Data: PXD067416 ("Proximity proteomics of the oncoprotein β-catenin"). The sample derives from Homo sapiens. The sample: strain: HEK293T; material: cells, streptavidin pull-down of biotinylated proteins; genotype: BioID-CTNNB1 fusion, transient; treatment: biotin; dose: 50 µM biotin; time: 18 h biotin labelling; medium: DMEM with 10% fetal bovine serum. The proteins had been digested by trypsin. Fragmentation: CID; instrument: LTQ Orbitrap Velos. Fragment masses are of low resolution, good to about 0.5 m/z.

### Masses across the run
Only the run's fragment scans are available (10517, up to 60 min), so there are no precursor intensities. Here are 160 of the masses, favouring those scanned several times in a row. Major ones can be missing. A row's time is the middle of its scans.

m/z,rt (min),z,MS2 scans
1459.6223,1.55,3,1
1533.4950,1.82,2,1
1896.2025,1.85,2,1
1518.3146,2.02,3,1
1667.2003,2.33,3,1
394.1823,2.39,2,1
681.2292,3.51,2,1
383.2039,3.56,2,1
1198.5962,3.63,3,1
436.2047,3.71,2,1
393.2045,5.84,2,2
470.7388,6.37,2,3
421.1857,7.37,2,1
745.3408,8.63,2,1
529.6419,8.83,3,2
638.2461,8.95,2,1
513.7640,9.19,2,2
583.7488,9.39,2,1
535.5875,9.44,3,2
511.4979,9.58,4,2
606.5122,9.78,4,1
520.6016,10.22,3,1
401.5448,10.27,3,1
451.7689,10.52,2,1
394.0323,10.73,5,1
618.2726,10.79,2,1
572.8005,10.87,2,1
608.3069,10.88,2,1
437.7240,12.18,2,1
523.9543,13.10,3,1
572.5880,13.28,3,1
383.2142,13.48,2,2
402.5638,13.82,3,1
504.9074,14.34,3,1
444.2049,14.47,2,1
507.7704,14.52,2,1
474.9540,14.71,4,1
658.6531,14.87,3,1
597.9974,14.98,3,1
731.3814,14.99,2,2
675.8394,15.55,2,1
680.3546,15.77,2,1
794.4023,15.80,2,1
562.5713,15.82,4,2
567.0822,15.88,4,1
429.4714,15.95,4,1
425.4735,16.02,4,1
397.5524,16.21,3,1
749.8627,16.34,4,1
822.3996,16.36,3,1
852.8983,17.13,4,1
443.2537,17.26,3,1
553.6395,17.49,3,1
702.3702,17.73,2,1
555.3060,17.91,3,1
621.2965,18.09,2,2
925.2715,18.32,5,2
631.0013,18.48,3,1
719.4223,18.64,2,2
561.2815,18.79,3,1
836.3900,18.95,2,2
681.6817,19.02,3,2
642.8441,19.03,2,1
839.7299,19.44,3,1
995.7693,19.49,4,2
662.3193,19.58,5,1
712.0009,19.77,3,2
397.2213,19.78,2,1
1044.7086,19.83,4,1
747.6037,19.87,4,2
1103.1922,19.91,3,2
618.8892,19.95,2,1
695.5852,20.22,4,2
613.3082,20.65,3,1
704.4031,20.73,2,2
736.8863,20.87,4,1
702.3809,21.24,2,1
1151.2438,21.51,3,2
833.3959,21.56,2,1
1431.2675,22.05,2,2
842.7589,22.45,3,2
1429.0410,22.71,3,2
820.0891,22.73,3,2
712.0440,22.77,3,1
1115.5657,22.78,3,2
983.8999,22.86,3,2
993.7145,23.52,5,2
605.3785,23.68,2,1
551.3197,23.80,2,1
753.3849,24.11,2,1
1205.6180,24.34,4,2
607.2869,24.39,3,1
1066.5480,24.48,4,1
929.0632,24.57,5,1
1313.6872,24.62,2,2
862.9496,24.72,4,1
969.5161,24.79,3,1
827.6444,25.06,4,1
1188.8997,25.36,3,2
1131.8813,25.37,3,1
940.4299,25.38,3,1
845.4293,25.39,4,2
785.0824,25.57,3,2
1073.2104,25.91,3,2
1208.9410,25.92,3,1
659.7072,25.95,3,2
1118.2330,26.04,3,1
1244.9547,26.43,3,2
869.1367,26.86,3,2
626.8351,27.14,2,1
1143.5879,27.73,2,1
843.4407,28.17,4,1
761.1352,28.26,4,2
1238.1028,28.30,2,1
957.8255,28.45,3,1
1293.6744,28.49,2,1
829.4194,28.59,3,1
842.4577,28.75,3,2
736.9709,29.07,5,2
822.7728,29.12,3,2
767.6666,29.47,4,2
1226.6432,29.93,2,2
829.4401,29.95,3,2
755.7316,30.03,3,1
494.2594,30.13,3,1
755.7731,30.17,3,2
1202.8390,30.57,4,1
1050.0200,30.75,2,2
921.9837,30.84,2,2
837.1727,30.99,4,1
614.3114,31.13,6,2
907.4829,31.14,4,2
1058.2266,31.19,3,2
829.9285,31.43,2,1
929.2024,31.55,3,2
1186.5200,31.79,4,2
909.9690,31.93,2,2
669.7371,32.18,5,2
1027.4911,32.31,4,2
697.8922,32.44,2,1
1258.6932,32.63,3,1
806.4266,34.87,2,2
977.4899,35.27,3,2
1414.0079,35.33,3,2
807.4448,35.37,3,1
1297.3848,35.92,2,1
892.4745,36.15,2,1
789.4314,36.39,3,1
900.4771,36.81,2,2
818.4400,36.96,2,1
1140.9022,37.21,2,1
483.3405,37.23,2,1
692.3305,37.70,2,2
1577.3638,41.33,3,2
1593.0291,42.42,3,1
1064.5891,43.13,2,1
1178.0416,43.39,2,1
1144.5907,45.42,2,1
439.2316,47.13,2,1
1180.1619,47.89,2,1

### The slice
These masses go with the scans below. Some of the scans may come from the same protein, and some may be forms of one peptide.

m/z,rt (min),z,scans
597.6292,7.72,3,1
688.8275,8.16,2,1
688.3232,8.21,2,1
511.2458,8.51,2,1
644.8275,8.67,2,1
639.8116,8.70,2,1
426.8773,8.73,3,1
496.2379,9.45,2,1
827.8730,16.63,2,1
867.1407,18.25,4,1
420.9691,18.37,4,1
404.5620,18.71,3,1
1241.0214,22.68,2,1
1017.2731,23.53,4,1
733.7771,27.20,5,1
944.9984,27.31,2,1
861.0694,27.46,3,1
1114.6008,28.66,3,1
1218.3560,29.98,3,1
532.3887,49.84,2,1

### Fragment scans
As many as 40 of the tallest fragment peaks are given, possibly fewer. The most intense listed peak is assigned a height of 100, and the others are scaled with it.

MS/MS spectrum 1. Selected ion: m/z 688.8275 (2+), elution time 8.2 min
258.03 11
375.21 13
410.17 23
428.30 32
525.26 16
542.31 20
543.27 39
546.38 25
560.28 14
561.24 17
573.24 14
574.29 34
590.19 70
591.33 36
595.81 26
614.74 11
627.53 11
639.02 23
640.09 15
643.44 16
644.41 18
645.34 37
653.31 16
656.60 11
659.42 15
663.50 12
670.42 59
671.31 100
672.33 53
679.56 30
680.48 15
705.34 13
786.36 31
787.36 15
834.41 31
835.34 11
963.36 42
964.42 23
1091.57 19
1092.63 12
Ions assigned:
b5-NH3 525.26
b5 542.31
y9(2+) 546.38
y5-NH3 573.24
y5 590.19
y5 13C 591.33
y10(2+) 595.81
b6-H2O 653.31
b6 671.31
b6 13C 672.33
prec-H2O(2+) 679.56
y6 705.34
b7 786.36
b7 13C 787.36
y7 834.41
y7 13C 835.34
y8 963.36
y8 13C 964.42
y9 1091.57
y9 13C 1092.63
Peptide candidates:
1) GQVKEEDNSNQK selected as M+1 (99%)
From: Glutamine and serine-rich protein 1 (QSER1, Q2KHR3)

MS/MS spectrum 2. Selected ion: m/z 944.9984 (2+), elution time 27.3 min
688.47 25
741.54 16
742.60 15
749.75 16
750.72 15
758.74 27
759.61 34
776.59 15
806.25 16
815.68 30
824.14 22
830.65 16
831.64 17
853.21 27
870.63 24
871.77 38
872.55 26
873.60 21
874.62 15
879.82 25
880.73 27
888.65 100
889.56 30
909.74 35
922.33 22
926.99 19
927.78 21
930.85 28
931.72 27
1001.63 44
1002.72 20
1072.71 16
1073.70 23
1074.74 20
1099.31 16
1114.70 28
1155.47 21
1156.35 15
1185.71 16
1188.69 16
Ions assigned:
y6 688.47
b5-NH3 741.54
y8-NH3 870.63
b14(2+) 871.77
b7 1001.63
b8 1072.71
Peptide candidates:
1) TWQRWQDAQATLQKK selected as M+1 (70%)
From: Sorting nexin-1 (SNX1, Q13596), if the peptide is right

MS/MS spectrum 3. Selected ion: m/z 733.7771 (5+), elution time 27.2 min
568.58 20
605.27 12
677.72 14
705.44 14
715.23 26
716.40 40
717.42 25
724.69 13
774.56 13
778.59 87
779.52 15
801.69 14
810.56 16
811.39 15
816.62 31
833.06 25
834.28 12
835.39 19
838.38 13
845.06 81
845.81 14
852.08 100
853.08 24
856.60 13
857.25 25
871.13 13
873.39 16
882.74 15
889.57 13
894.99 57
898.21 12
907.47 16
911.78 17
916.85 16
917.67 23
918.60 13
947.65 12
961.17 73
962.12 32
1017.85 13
Ions assigned:
b16(2+) 816.62
y22(3+) 845.06
y14(2+) 852.08
y15(2+) 917.67
y16(2+) 961.17
y17(2+) 1017.85
Peptide candidates:
1) GIGTVTFEQSIEAVQAISMFN[Deamidated]GQLLFDRPMHVK (65%)
2) GIGTVTFEQSIEAVQAISMFNGQ[Deamidated]LLFDRPMHVK (5%)
From: Heterogeneous nuclear ribonucleoprotein M (HNRNPM, P52272), if the peptide is right

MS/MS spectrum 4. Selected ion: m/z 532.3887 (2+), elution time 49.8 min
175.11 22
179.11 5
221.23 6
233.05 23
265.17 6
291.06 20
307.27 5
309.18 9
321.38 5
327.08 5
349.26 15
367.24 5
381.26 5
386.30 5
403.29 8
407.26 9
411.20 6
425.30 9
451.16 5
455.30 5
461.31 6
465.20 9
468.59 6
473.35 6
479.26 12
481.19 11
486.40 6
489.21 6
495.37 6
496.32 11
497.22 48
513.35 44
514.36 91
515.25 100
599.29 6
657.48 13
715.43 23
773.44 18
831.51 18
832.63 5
Ions assigned: no ion series assigned
Peptide candidates: no confident match

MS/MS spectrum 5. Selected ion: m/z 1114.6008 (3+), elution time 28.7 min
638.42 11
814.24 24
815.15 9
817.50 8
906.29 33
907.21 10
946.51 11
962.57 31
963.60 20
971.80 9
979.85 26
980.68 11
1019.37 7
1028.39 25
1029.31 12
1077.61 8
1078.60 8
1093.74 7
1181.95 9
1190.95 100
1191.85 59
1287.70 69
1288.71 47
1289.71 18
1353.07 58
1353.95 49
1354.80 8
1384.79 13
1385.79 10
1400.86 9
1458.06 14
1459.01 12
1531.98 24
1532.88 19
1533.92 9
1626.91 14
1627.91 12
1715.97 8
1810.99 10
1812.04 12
Ions assigned:
b6 638.42
y14(2+) 814.24
y7 817.50
y16(2+) 906.29
y8 946.51
b9 962.57
b9 13C 963.60
b18(2+) 971.80
y17(2+) 979.85
y9 1077.61
y19(2+) 1093.74
y21(2+) 1190.95
y11 1287.70
y11 13C 1288.71
y24(2+) 1353.07
b13 1384.79
b13 13C 1385.79
y12 1400.86
y26(2+) 1458.06
b14 1531.98
b14 13C 1532.88
y14 1626.91
y14 13C 1627.91
b16 1715.97
y16 1810.99
y16 13C 1812.04
Peptide candidates:
1) AKDIPIPNLPPLDFPSPELPLMELSEDILK (99%)
From: Nuclear receptor-binding factor 2 (NRBF2, Q96F24)

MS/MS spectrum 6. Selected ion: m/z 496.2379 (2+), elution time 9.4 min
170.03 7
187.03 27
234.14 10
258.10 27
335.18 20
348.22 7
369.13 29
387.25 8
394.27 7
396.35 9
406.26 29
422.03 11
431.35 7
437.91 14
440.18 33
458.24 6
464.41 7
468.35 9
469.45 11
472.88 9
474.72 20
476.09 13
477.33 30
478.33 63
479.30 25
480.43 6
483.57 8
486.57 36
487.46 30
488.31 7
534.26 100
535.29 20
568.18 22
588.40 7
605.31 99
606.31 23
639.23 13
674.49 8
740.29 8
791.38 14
Ions assigned:
y2 234.14
b3 258.10
y3 335.18
b4-H2O 369.13
b4 or y9-H2O(2+) 387.25
y9(2+) 396.35
y4 406.26
b5-H2O 440.18
b5 458.24
y5 477.33
y6 534.26
y6 13C 535.29
b7-H2O 568.18
y7-NH3 588.40
y7 605.31
y7 13C 606.31
b8-H2O 639.23
b9-H2O 740.29
y9 791.38
Peptide candidates:
1) EAGEAGAATSK (99%)
From: Splicing factor ESS-2 homolog (ESS2, Q96DF8)

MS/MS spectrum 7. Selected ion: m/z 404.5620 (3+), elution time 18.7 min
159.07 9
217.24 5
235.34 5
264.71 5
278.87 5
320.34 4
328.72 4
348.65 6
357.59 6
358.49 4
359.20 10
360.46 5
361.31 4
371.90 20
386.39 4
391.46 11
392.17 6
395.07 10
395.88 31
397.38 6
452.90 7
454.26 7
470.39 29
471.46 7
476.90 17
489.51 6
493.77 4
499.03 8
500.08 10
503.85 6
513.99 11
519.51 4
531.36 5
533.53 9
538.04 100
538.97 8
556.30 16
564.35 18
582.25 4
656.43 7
Ions assigned:
y6(2+) or y10(3+) 371.90
b5 470.39
b5 13C 471.46
b9(2+) 476.90
b10(2+) 533.53
Peptide candidates:
1) VDAALHTMLLK (75%)
From: N-alpha-acetyltransferase 35, NatC auxiliary subunit (NAA35, Q5VZE5), if the peptide is right

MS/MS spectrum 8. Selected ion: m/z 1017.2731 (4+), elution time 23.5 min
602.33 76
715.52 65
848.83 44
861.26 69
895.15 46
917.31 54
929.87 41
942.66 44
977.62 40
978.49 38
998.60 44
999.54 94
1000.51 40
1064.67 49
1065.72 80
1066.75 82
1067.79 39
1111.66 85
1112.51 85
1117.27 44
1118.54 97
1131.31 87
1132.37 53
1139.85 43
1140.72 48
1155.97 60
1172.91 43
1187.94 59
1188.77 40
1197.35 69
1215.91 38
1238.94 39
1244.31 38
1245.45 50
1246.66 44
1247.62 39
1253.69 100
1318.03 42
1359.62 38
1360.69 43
Ions assigned:
y5 602.33
y6 715.52
y8 942.66
b17(2+) 1066.75
Peptide candidates:
1) QQELTALYQMQHLQYQQFLIQQQYAQVLAQQQK selected as M+1 (30%)
From: GRB10-interacting GYF protein 2 (GIGYF2, Q6Y7W6), if the peptide is right

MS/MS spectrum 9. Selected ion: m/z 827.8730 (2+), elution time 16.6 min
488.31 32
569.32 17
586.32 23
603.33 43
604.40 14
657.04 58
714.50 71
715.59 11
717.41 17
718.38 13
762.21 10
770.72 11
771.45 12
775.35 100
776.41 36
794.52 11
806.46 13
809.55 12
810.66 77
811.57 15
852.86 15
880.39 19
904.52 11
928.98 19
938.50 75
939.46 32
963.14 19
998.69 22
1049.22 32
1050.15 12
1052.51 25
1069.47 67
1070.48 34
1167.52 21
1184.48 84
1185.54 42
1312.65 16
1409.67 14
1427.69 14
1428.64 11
Ions assigned:
y4 488.31
b5-NH3 569.32
b5 586.32
y5 603.33
y5 13C 604.40
y11(2+) 657.04
y12(2+) 714.50
b6 717.41
y6 718.38
y7 775.35
y7 13C 776.41
b7 880.39
y8 938.50
y8 13C 939.46
b9 1052.51
y9 1069.47
y9 13C 1070.48
b10 1167.52
y10 1184.48
y10 13C 1185.54
y11 1312.65
b12 or y12-H2O 1409.67
y12 1427.69
y12 13C 1428.64
Peptide candidates:
1) NLDKDMYGDDLEAR (99%)
From: SNW domain-containing protein 1 (SNW1, Q13573)

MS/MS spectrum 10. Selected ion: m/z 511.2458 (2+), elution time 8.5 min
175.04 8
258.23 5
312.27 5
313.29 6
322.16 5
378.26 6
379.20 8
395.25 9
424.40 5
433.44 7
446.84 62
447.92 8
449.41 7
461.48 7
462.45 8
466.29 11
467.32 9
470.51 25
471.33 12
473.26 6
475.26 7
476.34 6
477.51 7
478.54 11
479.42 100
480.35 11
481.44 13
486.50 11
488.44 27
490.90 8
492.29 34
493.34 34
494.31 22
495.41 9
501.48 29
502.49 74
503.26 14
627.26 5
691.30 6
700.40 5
Ions assigned:
y1 175.04
b2 313.29
y2 322.16
prec-H2O(2+) 502.49
y5-H2O 691.30
b5 700.40
Peptide candidates:
1) RREEEM[Oxidation]R (90%)
From: Non-POU domain-containing octamer-binding protein (NONO, Q15233)

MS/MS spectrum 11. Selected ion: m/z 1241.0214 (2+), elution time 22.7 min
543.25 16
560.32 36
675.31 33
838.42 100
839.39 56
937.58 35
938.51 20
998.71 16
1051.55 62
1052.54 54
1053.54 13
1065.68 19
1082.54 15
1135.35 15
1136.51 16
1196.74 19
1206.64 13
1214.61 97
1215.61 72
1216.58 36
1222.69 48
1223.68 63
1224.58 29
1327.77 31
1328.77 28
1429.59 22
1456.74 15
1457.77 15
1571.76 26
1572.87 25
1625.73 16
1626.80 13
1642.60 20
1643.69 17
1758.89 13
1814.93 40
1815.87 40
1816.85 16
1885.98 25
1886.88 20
Ions assigned:
y4-NH3 543.25
y4 560.32
y5 675.31
y6 838.42
y6 13C 839.39
y7 937.58
y7 13C 938.51
y8 1052.54
y8 13C 1053.54
y9 1215.61
y9 13C 1216.58
b14 1429.59
y11 1457.77
b16-H2O 1625.73
b16-H2O 13C 1626.80
y14 1758.89
y15 1815.87
y15 13C 1816.85
y16 1886.88
Peptide candidates:
1) GMDSGFAGGEDEIYN[Deamidated]VYDQAWR (90%)
From: SNW domain-containing protein 1 (SNW1, Q13573)

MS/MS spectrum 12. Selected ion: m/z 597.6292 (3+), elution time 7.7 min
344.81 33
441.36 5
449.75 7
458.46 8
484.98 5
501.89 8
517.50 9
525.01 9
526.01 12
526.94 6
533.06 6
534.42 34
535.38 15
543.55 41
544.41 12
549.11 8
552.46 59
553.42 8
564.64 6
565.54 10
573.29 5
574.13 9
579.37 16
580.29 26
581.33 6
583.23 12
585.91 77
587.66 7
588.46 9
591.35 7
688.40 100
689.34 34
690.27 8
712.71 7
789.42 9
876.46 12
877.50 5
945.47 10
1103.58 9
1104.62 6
Ions assigned:
y7(2+) 344.81
b8(2+) 458.46
b9(2+) 501.89
y5 534.42
y5 13C 535.38
b10-H2O(2+) 543.55
b10(2+) 552.46
y6-H2O 573.29
y6 591.35
y7 688.40
y7 13C 689.34
y8 789.42
y9 876.46
y9 13C 877.50
b10 1103.58
b10 13C 1104.62
Peptide candidates:
1) KKQNSNSQSTPGSSGQR (90%)
From: Nuclear envelope pore membrane protein POM 121 (POM121, Q96HA1) (or a close relative)

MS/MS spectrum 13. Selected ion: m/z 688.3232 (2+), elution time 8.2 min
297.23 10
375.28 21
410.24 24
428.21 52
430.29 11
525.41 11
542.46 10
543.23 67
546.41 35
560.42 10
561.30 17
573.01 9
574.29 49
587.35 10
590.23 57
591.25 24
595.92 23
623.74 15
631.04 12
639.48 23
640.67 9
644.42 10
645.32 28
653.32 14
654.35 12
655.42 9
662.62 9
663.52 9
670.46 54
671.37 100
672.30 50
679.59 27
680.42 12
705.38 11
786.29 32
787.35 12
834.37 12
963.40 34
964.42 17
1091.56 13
Ions assigned:
b5-NH3 525.41
y9(2+) 546.41
y5 590.23
y5 13C 591.25
y10(2+) 595.92
b6-H2O 653.32
b6 671.37
b6 13C 672.30
prec-H2O(2+) 679.59
y6 705.38
b7 786.29
b7 13C 787.35
y7 834.37
y8 963.40
y8 13C 964.42
y9 1091.56
Peptide candidates:
1) GQVKEEDNSNQK (99%)
From: Glutamine and serine-rich protein 1 (QSER1, Q2KHR3)

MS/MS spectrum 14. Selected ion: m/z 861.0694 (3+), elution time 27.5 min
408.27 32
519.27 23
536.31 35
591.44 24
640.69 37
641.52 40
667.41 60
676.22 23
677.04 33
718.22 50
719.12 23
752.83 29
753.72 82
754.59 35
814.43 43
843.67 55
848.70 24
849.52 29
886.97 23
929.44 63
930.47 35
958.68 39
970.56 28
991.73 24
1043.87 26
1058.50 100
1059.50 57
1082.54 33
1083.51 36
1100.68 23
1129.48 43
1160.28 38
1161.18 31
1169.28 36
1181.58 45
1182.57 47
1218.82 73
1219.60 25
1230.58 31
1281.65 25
Ions assigned:
y3 408.27
y4-NH3 519.27
y4 536.31
b11(2+) 591.44
b12(2+) 640.69
y5 667.41
b13(2+) 676.22
y6 814.43
y7 929.44
y7 13C 930.47
y18-H2O(2+) 991.73
y8 1058.50
y8 13C 1059.50
b10 1082.54
y9 1129.48
y21(2+) 1169.28
b11 1181.58
y10 1230.58
Peptide candidates:
1) MLSSYTDNGIVVATAEDFMQNFK (99%)
From: Protein TASOR (TASOR, Q9UK61)

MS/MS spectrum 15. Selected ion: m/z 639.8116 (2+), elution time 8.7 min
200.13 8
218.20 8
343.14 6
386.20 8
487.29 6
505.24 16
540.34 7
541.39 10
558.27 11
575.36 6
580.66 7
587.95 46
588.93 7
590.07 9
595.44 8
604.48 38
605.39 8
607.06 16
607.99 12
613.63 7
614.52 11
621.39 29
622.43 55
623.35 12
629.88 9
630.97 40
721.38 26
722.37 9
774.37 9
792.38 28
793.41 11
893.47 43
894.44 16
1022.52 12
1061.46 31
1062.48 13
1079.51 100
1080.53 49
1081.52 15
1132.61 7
Ions assigned:
b2 200.13
y2 218.20
b4 386.20
y5 505.24
b6 558.27
y12-H2O(2+) 595.44
y12(2+) 604.48
prec-H2O(2+) 630.97
y7 721.38
y7 13C 722.37
b8 774.37
y8 792.38
y8 13C 793.41
y9 893.47
y9 13C 894.44
y10 1022.52
b11 1061.46
y11 1079.51
y11 13C 1080.53
b12 1132.61
Peptide candidates:
1) AKGETASEGTEAK (99%)
From: WD repeat and HMG-box DNA-binding protein 1 (WDHD1, O75717)

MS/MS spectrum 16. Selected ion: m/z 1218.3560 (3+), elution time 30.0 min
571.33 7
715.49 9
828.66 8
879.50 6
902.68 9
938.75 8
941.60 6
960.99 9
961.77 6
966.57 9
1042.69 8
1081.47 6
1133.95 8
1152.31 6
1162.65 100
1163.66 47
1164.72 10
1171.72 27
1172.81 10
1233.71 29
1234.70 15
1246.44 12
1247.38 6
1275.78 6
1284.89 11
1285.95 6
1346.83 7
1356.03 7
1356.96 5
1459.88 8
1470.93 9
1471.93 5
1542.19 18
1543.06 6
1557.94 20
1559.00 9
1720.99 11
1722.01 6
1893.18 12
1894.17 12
Ions assigned:
b6 571.33
y6-NH3 or b16-H2O(2+) 715.49
y7 879.50
b20-H2O(2+) 902.68
b21(2+) 960.99
b11 966.57
y10 1162.65
y10 13C 1163.66
y11 1233.71
y11 13C 1234.70
b27(2+) 1246.44
b14 1275.78
y12 1346.83
y13 1459.88
y31(2+) 1542.19
y35(2+) 1720.99
a21 1893.18
Peptide candidates:
1) VLSSAIPVAGAPLVTATTTAVSSVLLAPSVFQQTVTR (90%)
From: mRNA-decapping enzyme 1A (DCP1A, Q9NPI6)

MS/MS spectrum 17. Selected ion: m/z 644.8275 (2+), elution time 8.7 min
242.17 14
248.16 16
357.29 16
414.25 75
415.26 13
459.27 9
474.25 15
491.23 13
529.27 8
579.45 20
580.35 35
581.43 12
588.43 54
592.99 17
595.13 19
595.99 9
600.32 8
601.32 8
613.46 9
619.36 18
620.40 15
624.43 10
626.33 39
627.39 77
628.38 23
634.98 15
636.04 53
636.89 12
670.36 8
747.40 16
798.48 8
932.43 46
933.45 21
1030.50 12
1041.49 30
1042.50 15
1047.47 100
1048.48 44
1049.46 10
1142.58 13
Ions assigned:
b2 242.17
y2 248.16
b3 357.29
b4 414.25
b4 13C 415.26
y4-NH3 474.25
y4 491.23
y10-H2O(2+) 579.45
y10(2+) 588.43
y5-H2O 601.32
y5 619.36
prec-H2O(2+) 636.04
b6 670.36
y6 747.40
b7 798.48
y8 932.43
y8 13C 933.45
y9-NH3 1030.50
b9 1041.49
b9 13C 1042.50
y9 1047.47
y9 13C 1048.48
b10 1142.58
Peptide candidates:
1) LKDGQQQNETK (99%)
From: MAP7 domain-containing protein 3 (MAP7D3, Q8IWC1)

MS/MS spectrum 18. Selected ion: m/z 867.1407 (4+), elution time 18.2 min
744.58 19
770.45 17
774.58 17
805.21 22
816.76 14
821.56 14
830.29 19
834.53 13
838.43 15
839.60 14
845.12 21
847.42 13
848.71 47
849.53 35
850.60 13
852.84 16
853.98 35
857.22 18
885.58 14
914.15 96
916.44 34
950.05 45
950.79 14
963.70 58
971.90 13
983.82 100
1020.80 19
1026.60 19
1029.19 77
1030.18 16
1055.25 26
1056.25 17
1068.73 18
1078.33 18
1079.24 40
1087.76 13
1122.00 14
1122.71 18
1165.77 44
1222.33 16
Ions assigned:
y14(2+) or b15(2+) 770.45
b17(2+) 848.71
y16(2+) 885.58
y17(2+) 914.15
y26(3+) 916.44
y27(3+) 950.05
y18(2+) or b19(2+) 963.70
y28(3+) 983.82
y19(2+) 1029.19
y9 or y20(2+) 1078.33
y21(2+) 1122.00
y22(2+) or y10 1165.77
y23(2+) or b12 1222.33
Peptide candidates:
1) ETASQTTSSEISSVMVGETEASSSSQDKDKDSR selected as M+1 (55%)
2) ETASQ[Deamidated]TTSSEISSVMVGETEASSSSQDKDKDSR (15%)
3) ETASQTTSSEISSVMVGETEASSSSQ[Deamidated]DKDKDSR (10%)
From: Serine/threonine-protein phosphatase 4 regulatory subunit 2 (PPP4R2, Q9NY27), if the peptide is right

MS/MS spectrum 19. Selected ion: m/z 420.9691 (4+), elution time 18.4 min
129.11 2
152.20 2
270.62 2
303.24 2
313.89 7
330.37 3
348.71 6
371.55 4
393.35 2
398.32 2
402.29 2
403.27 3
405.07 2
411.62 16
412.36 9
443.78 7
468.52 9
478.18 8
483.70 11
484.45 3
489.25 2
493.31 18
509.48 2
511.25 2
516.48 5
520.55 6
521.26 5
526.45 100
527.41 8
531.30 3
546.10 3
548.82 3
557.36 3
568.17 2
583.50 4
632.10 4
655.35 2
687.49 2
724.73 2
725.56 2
Ions assigned:
y8(2+) 521.26
y4-NH3 531.30
Peptide candidates:
1) RIKELTYQTEEDR (90%)
From: Myosin-7 (MYH7, P12883)

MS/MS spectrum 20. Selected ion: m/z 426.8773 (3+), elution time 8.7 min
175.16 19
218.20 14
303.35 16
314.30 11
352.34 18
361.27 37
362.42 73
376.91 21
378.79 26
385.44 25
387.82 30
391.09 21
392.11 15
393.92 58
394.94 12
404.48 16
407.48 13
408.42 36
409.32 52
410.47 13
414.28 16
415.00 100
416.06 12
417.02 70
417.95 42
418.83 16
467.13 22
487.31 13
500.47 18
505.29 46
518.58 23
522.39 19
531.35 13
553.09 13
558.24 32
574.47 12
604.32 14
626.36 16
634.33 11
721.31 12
The same neutral mass as scan 15, at another charge and at about the same time. Shared peaks include that scan's b6, y2, y5, y7 and y12(2+).
Ions assigned:
y2 218.20
b7-H2O(2+) 314.30
y7(2+) 361.27
b8-H2O(2+) 378.79
b8(2+) 387.82
b10(2+) 467.13
b5 487.31
y5 505.29
b11-H2O(2+) 522.39
b11(2+) or y11-H2O(2+) 531.35
b6 558.24
y12(2+) 604.32
y6 634.33
y7 721.31
Peptide candidates:
1) AKGETASEGTEAK (99%)
From: WD repeat and HMG-box DNA-binding protein 1 (WDHD1, O75717)

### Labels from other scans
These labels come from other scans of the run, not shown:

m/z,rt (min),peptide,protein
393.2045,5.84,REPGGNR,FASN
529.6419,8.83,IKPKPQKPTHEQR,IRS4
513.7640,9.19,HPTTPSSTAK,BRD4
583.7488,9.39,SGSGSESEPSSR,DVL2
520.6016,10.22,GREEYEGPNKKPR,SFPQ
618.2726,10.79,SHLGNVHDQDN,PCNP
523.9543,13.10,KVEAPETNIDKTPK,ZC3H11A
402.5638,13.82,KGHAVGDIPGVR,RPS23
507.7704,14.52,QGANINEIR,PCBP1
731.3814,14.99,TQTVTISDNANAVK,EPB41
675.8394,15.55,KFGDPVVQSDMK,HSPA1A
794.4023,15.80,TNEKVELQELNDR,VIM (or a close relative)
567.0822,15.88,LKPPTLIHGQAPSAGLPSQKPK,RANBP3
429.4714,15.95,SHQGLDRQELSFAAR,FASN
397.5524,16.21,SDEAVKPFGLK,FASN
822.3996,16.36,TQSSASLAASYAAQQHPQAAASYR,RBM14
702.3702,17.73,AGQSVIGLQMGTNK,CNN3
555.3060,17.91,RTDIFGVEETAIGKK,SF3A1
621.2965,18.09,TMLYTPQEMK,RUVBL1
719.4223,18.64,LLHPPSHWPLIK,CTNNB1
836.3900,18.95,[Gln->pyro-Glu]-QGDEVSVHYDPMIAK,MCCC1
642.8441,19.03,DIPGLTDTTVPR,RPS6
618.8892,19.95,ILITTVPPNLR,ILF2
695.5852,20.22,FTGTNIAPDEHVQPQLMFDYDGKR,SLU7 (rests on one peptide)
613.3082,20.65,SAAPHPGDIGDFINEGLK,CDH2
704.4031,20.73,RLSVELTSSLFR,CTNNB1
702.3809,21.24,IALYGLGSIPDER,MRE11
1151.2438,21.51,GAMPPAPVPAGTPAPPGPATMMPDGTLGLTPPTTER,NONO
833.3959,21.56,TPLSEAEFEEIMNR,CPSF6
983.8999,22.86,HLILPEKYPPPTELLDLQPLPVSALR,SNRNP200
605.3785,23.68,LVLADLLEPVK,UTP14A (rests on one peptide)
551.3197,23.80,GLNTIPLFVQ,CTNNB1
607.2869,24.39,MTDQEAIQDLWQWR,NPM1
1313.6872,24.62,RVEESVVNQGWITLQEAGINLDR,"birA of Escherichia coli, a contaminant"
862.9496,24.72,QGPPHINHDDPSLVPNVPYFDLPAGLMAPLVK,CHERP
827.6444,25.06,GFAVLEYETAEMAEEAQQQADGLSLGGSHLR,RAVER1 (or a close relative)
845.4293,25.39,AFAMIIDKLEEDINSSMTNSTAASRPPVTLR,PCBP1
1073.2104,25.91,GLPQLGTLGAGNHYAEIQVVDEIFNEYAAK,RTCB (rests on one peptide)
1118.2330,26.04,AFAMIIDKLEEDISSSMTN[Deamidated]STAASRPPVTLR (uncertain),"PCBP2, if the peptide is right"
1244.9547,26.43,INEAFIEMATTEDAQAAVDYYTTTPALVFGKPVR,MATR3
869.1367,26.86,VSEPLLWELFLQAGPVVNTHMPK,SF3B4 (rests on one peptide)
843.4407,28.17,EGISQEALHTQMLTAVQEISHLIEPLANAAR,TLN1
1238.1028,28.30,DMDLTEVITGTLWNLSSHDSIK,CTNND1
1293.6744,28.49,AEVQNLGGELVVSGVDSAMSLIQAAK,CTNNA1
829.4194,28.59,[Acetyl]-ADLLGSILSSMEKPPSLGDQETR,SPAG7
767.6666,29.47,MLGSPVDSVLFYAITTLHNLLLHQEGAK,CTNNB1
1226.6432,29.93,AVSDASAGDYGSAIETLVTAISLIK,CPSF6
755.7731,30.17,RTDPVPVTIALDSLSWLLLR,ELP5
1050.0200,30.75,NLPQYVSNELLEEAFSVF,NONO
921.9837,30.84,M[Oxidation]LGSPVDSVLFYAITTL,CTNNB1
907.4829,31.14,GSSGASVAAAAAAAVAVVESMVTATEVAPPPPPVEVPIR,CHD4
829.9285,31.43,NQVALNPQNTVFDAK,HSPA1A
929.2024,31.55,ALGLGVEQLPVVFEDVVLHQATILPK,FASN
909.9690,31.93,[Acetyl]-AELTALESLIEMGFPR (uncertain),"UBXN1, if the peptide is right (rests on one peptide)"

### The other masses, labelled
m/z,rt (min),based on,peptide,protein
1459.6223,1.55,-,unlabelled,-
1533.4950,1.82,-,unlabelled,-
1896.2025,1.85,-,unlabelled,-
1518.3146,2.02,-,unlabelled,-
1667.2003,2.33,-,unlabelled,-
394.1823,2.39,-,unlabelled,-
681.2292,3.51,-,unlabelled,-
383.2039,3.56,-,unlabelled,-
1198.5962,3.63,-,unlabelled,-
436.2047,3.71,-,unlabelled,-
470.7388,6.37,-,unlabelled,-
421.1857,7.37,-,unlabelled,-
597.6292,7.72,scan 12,KKQNSNSQSTPGSSGQR,POM121 (or a close relative)
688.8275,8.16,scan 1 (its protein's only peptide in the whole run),GQVKEEDNSNQK selected as M+1,QSER1 (rests on one peptide)
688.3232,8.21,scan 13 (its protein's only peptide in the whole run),GQVKEEDNSNQK,QSER1 (rests on one peptide)
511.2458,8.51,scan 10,RREEEM[Oxidation]R,NONO
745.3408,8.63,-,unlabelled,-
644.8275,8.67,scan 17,LKDGQQQNETK,MAP7D3
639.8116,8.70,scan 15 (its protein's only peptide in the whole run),AKGETASEGTEAK,WDHD1 (rests on one peptide)
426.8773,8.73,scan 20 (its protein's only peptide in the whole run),AKGETASEGTEAK,WDHD1 (rests on one peptide)
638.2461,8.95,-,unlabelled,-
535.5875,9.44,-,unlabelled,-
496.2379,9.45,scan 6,EAGEAGAATSK,ESS2
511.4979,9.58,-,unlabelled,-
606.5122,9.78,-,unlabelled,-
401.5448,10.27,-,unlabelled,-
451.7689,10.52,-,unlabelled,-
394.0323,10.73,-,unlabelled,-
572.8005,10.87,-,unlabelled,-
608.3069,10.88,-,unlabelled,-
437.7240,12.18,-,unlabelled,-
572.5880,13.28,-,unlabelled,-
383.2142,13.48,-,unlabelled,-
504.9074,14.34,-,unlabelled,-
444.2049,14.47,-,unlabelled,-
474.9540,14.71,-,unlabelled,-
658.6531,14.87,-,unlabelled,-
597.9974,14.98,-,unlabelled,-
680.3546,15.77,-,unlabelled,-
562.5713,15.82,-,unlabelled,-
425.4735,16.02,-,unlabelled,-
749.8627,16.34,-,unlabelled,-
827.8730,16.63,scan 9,NLDKDMYGDDLEAR,SNW1
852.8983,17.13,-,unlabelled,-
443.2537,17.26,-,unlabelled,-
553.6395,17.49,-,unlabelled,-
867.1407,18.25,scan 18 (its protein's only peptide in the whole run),ETASQTTSSEISSVMVGETEASSSSQDKDKDSR selected as M+1 (uncertain),"PPP4R2, if the peptide is right (rests on one peptide)"
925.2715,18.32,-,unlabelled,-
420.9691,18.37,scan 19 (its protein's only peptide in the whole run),RIKELTYQTEEDR,MYH7 (rests on one peptide)
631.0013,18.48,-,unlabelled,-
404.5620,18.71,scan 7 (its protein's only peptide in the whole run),VDAALHTMLLK (uncertain),"NAA35, if the peptide is right (rests on one peptide)"
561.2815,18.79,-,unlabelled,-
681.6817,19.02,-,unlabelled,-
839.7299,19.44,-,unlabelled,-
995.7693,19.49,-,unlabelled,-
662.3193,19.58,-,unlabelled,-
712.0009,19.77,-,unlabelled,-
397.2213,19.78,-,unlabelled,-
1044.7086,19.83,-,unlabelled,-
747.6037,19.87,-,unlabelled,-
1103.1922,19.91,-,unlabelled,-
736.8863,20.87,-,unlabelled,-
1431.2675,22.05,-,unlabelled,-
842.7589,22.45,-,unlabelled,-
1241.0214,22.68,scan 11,GMDSGFAGGEDEIYN[Deamidated]VYDQAWR,SNW1
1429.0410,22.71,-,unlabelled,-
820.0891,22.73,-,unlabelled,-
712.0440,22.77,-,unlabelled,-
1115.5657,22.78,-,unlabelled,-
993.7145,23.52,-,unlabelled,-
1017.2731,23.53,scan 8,QQELTALYQMQHLQYQQFLIQQQYAQVLAQQQK selected as M+1 (only a guess),"GIGYF2, if the peptide is right"
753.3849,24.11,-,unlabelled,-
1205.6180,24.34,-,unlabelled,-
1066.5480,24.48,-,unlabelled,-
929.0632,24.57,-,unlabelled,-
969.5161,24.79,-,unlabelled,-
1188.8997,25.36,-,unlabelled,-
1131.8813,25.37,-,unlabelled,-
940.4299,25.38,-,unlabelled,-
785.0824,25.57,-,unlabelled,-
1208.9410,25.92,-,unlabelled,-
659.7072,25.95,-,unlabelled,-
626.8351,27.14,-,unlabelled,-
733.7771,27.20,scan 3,GIGTVTFEQSIEAVQAISMFN[Deamidated]GQLLFDRPMHVK (uncertain),"HNRNPM, if the peptide is right"
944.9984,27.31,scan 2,TWQRWQDAQATLQKK selected as M+1 (uncertain),"SNX1, if the peptide is right"
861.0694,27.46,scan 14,MLSSYTDNGIVVATAEDFMQNFK,TASOR
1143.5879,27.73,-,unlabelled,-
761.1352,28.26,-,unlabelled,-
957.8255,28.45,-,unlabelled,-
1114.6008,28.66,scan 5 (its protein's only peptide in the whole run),AKDIPIPNLPPLDFPSPELPLMELSEDILK,NRBF2 (rests on one peptide)
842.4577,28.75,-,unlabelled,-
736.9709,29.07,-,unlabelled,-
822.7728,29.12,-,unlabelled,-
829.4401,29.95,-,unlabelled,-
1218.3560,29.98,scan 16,VLSSAIPVAGAPLVTATTTAVSSVLLAPSVFQQTVTR,DCP1A
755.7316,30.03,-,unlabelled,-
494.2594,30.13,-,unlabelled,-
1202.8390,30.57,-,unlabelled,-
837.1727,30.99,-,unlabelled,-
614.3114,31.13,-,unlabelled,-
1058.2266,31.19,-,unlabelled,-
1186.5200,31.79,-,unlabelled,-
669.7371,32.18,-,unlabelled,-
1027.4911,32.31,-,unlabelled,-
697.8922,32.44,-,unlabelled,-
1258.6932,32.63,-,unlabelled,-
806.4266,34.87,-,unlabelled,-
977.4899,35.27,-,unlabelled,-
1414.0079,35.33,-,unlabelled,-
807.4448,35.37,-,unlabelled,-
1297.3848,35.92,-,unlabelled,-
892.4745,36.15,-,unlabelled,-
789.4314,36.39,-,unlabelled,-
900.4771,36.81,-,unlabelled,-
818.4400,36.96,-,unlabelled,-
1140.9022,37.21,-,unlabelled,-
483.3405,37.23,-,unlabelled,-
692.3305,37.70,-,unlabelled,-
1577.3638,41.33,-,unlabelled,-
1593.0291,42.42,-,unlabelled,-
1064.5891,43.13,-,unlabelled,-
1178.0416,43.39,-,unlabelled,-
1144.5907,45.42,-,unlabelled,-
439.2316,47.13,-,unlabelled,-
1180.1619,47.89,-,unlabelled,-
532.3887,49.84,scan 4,unlabelled,-

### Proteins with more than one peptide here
- Scans 9 and 11: 2 peptides of SNW domain-containing protein 1 (SNW1, Q13573). These scans cover residues 417-438 and 453-466 of its 536 residues.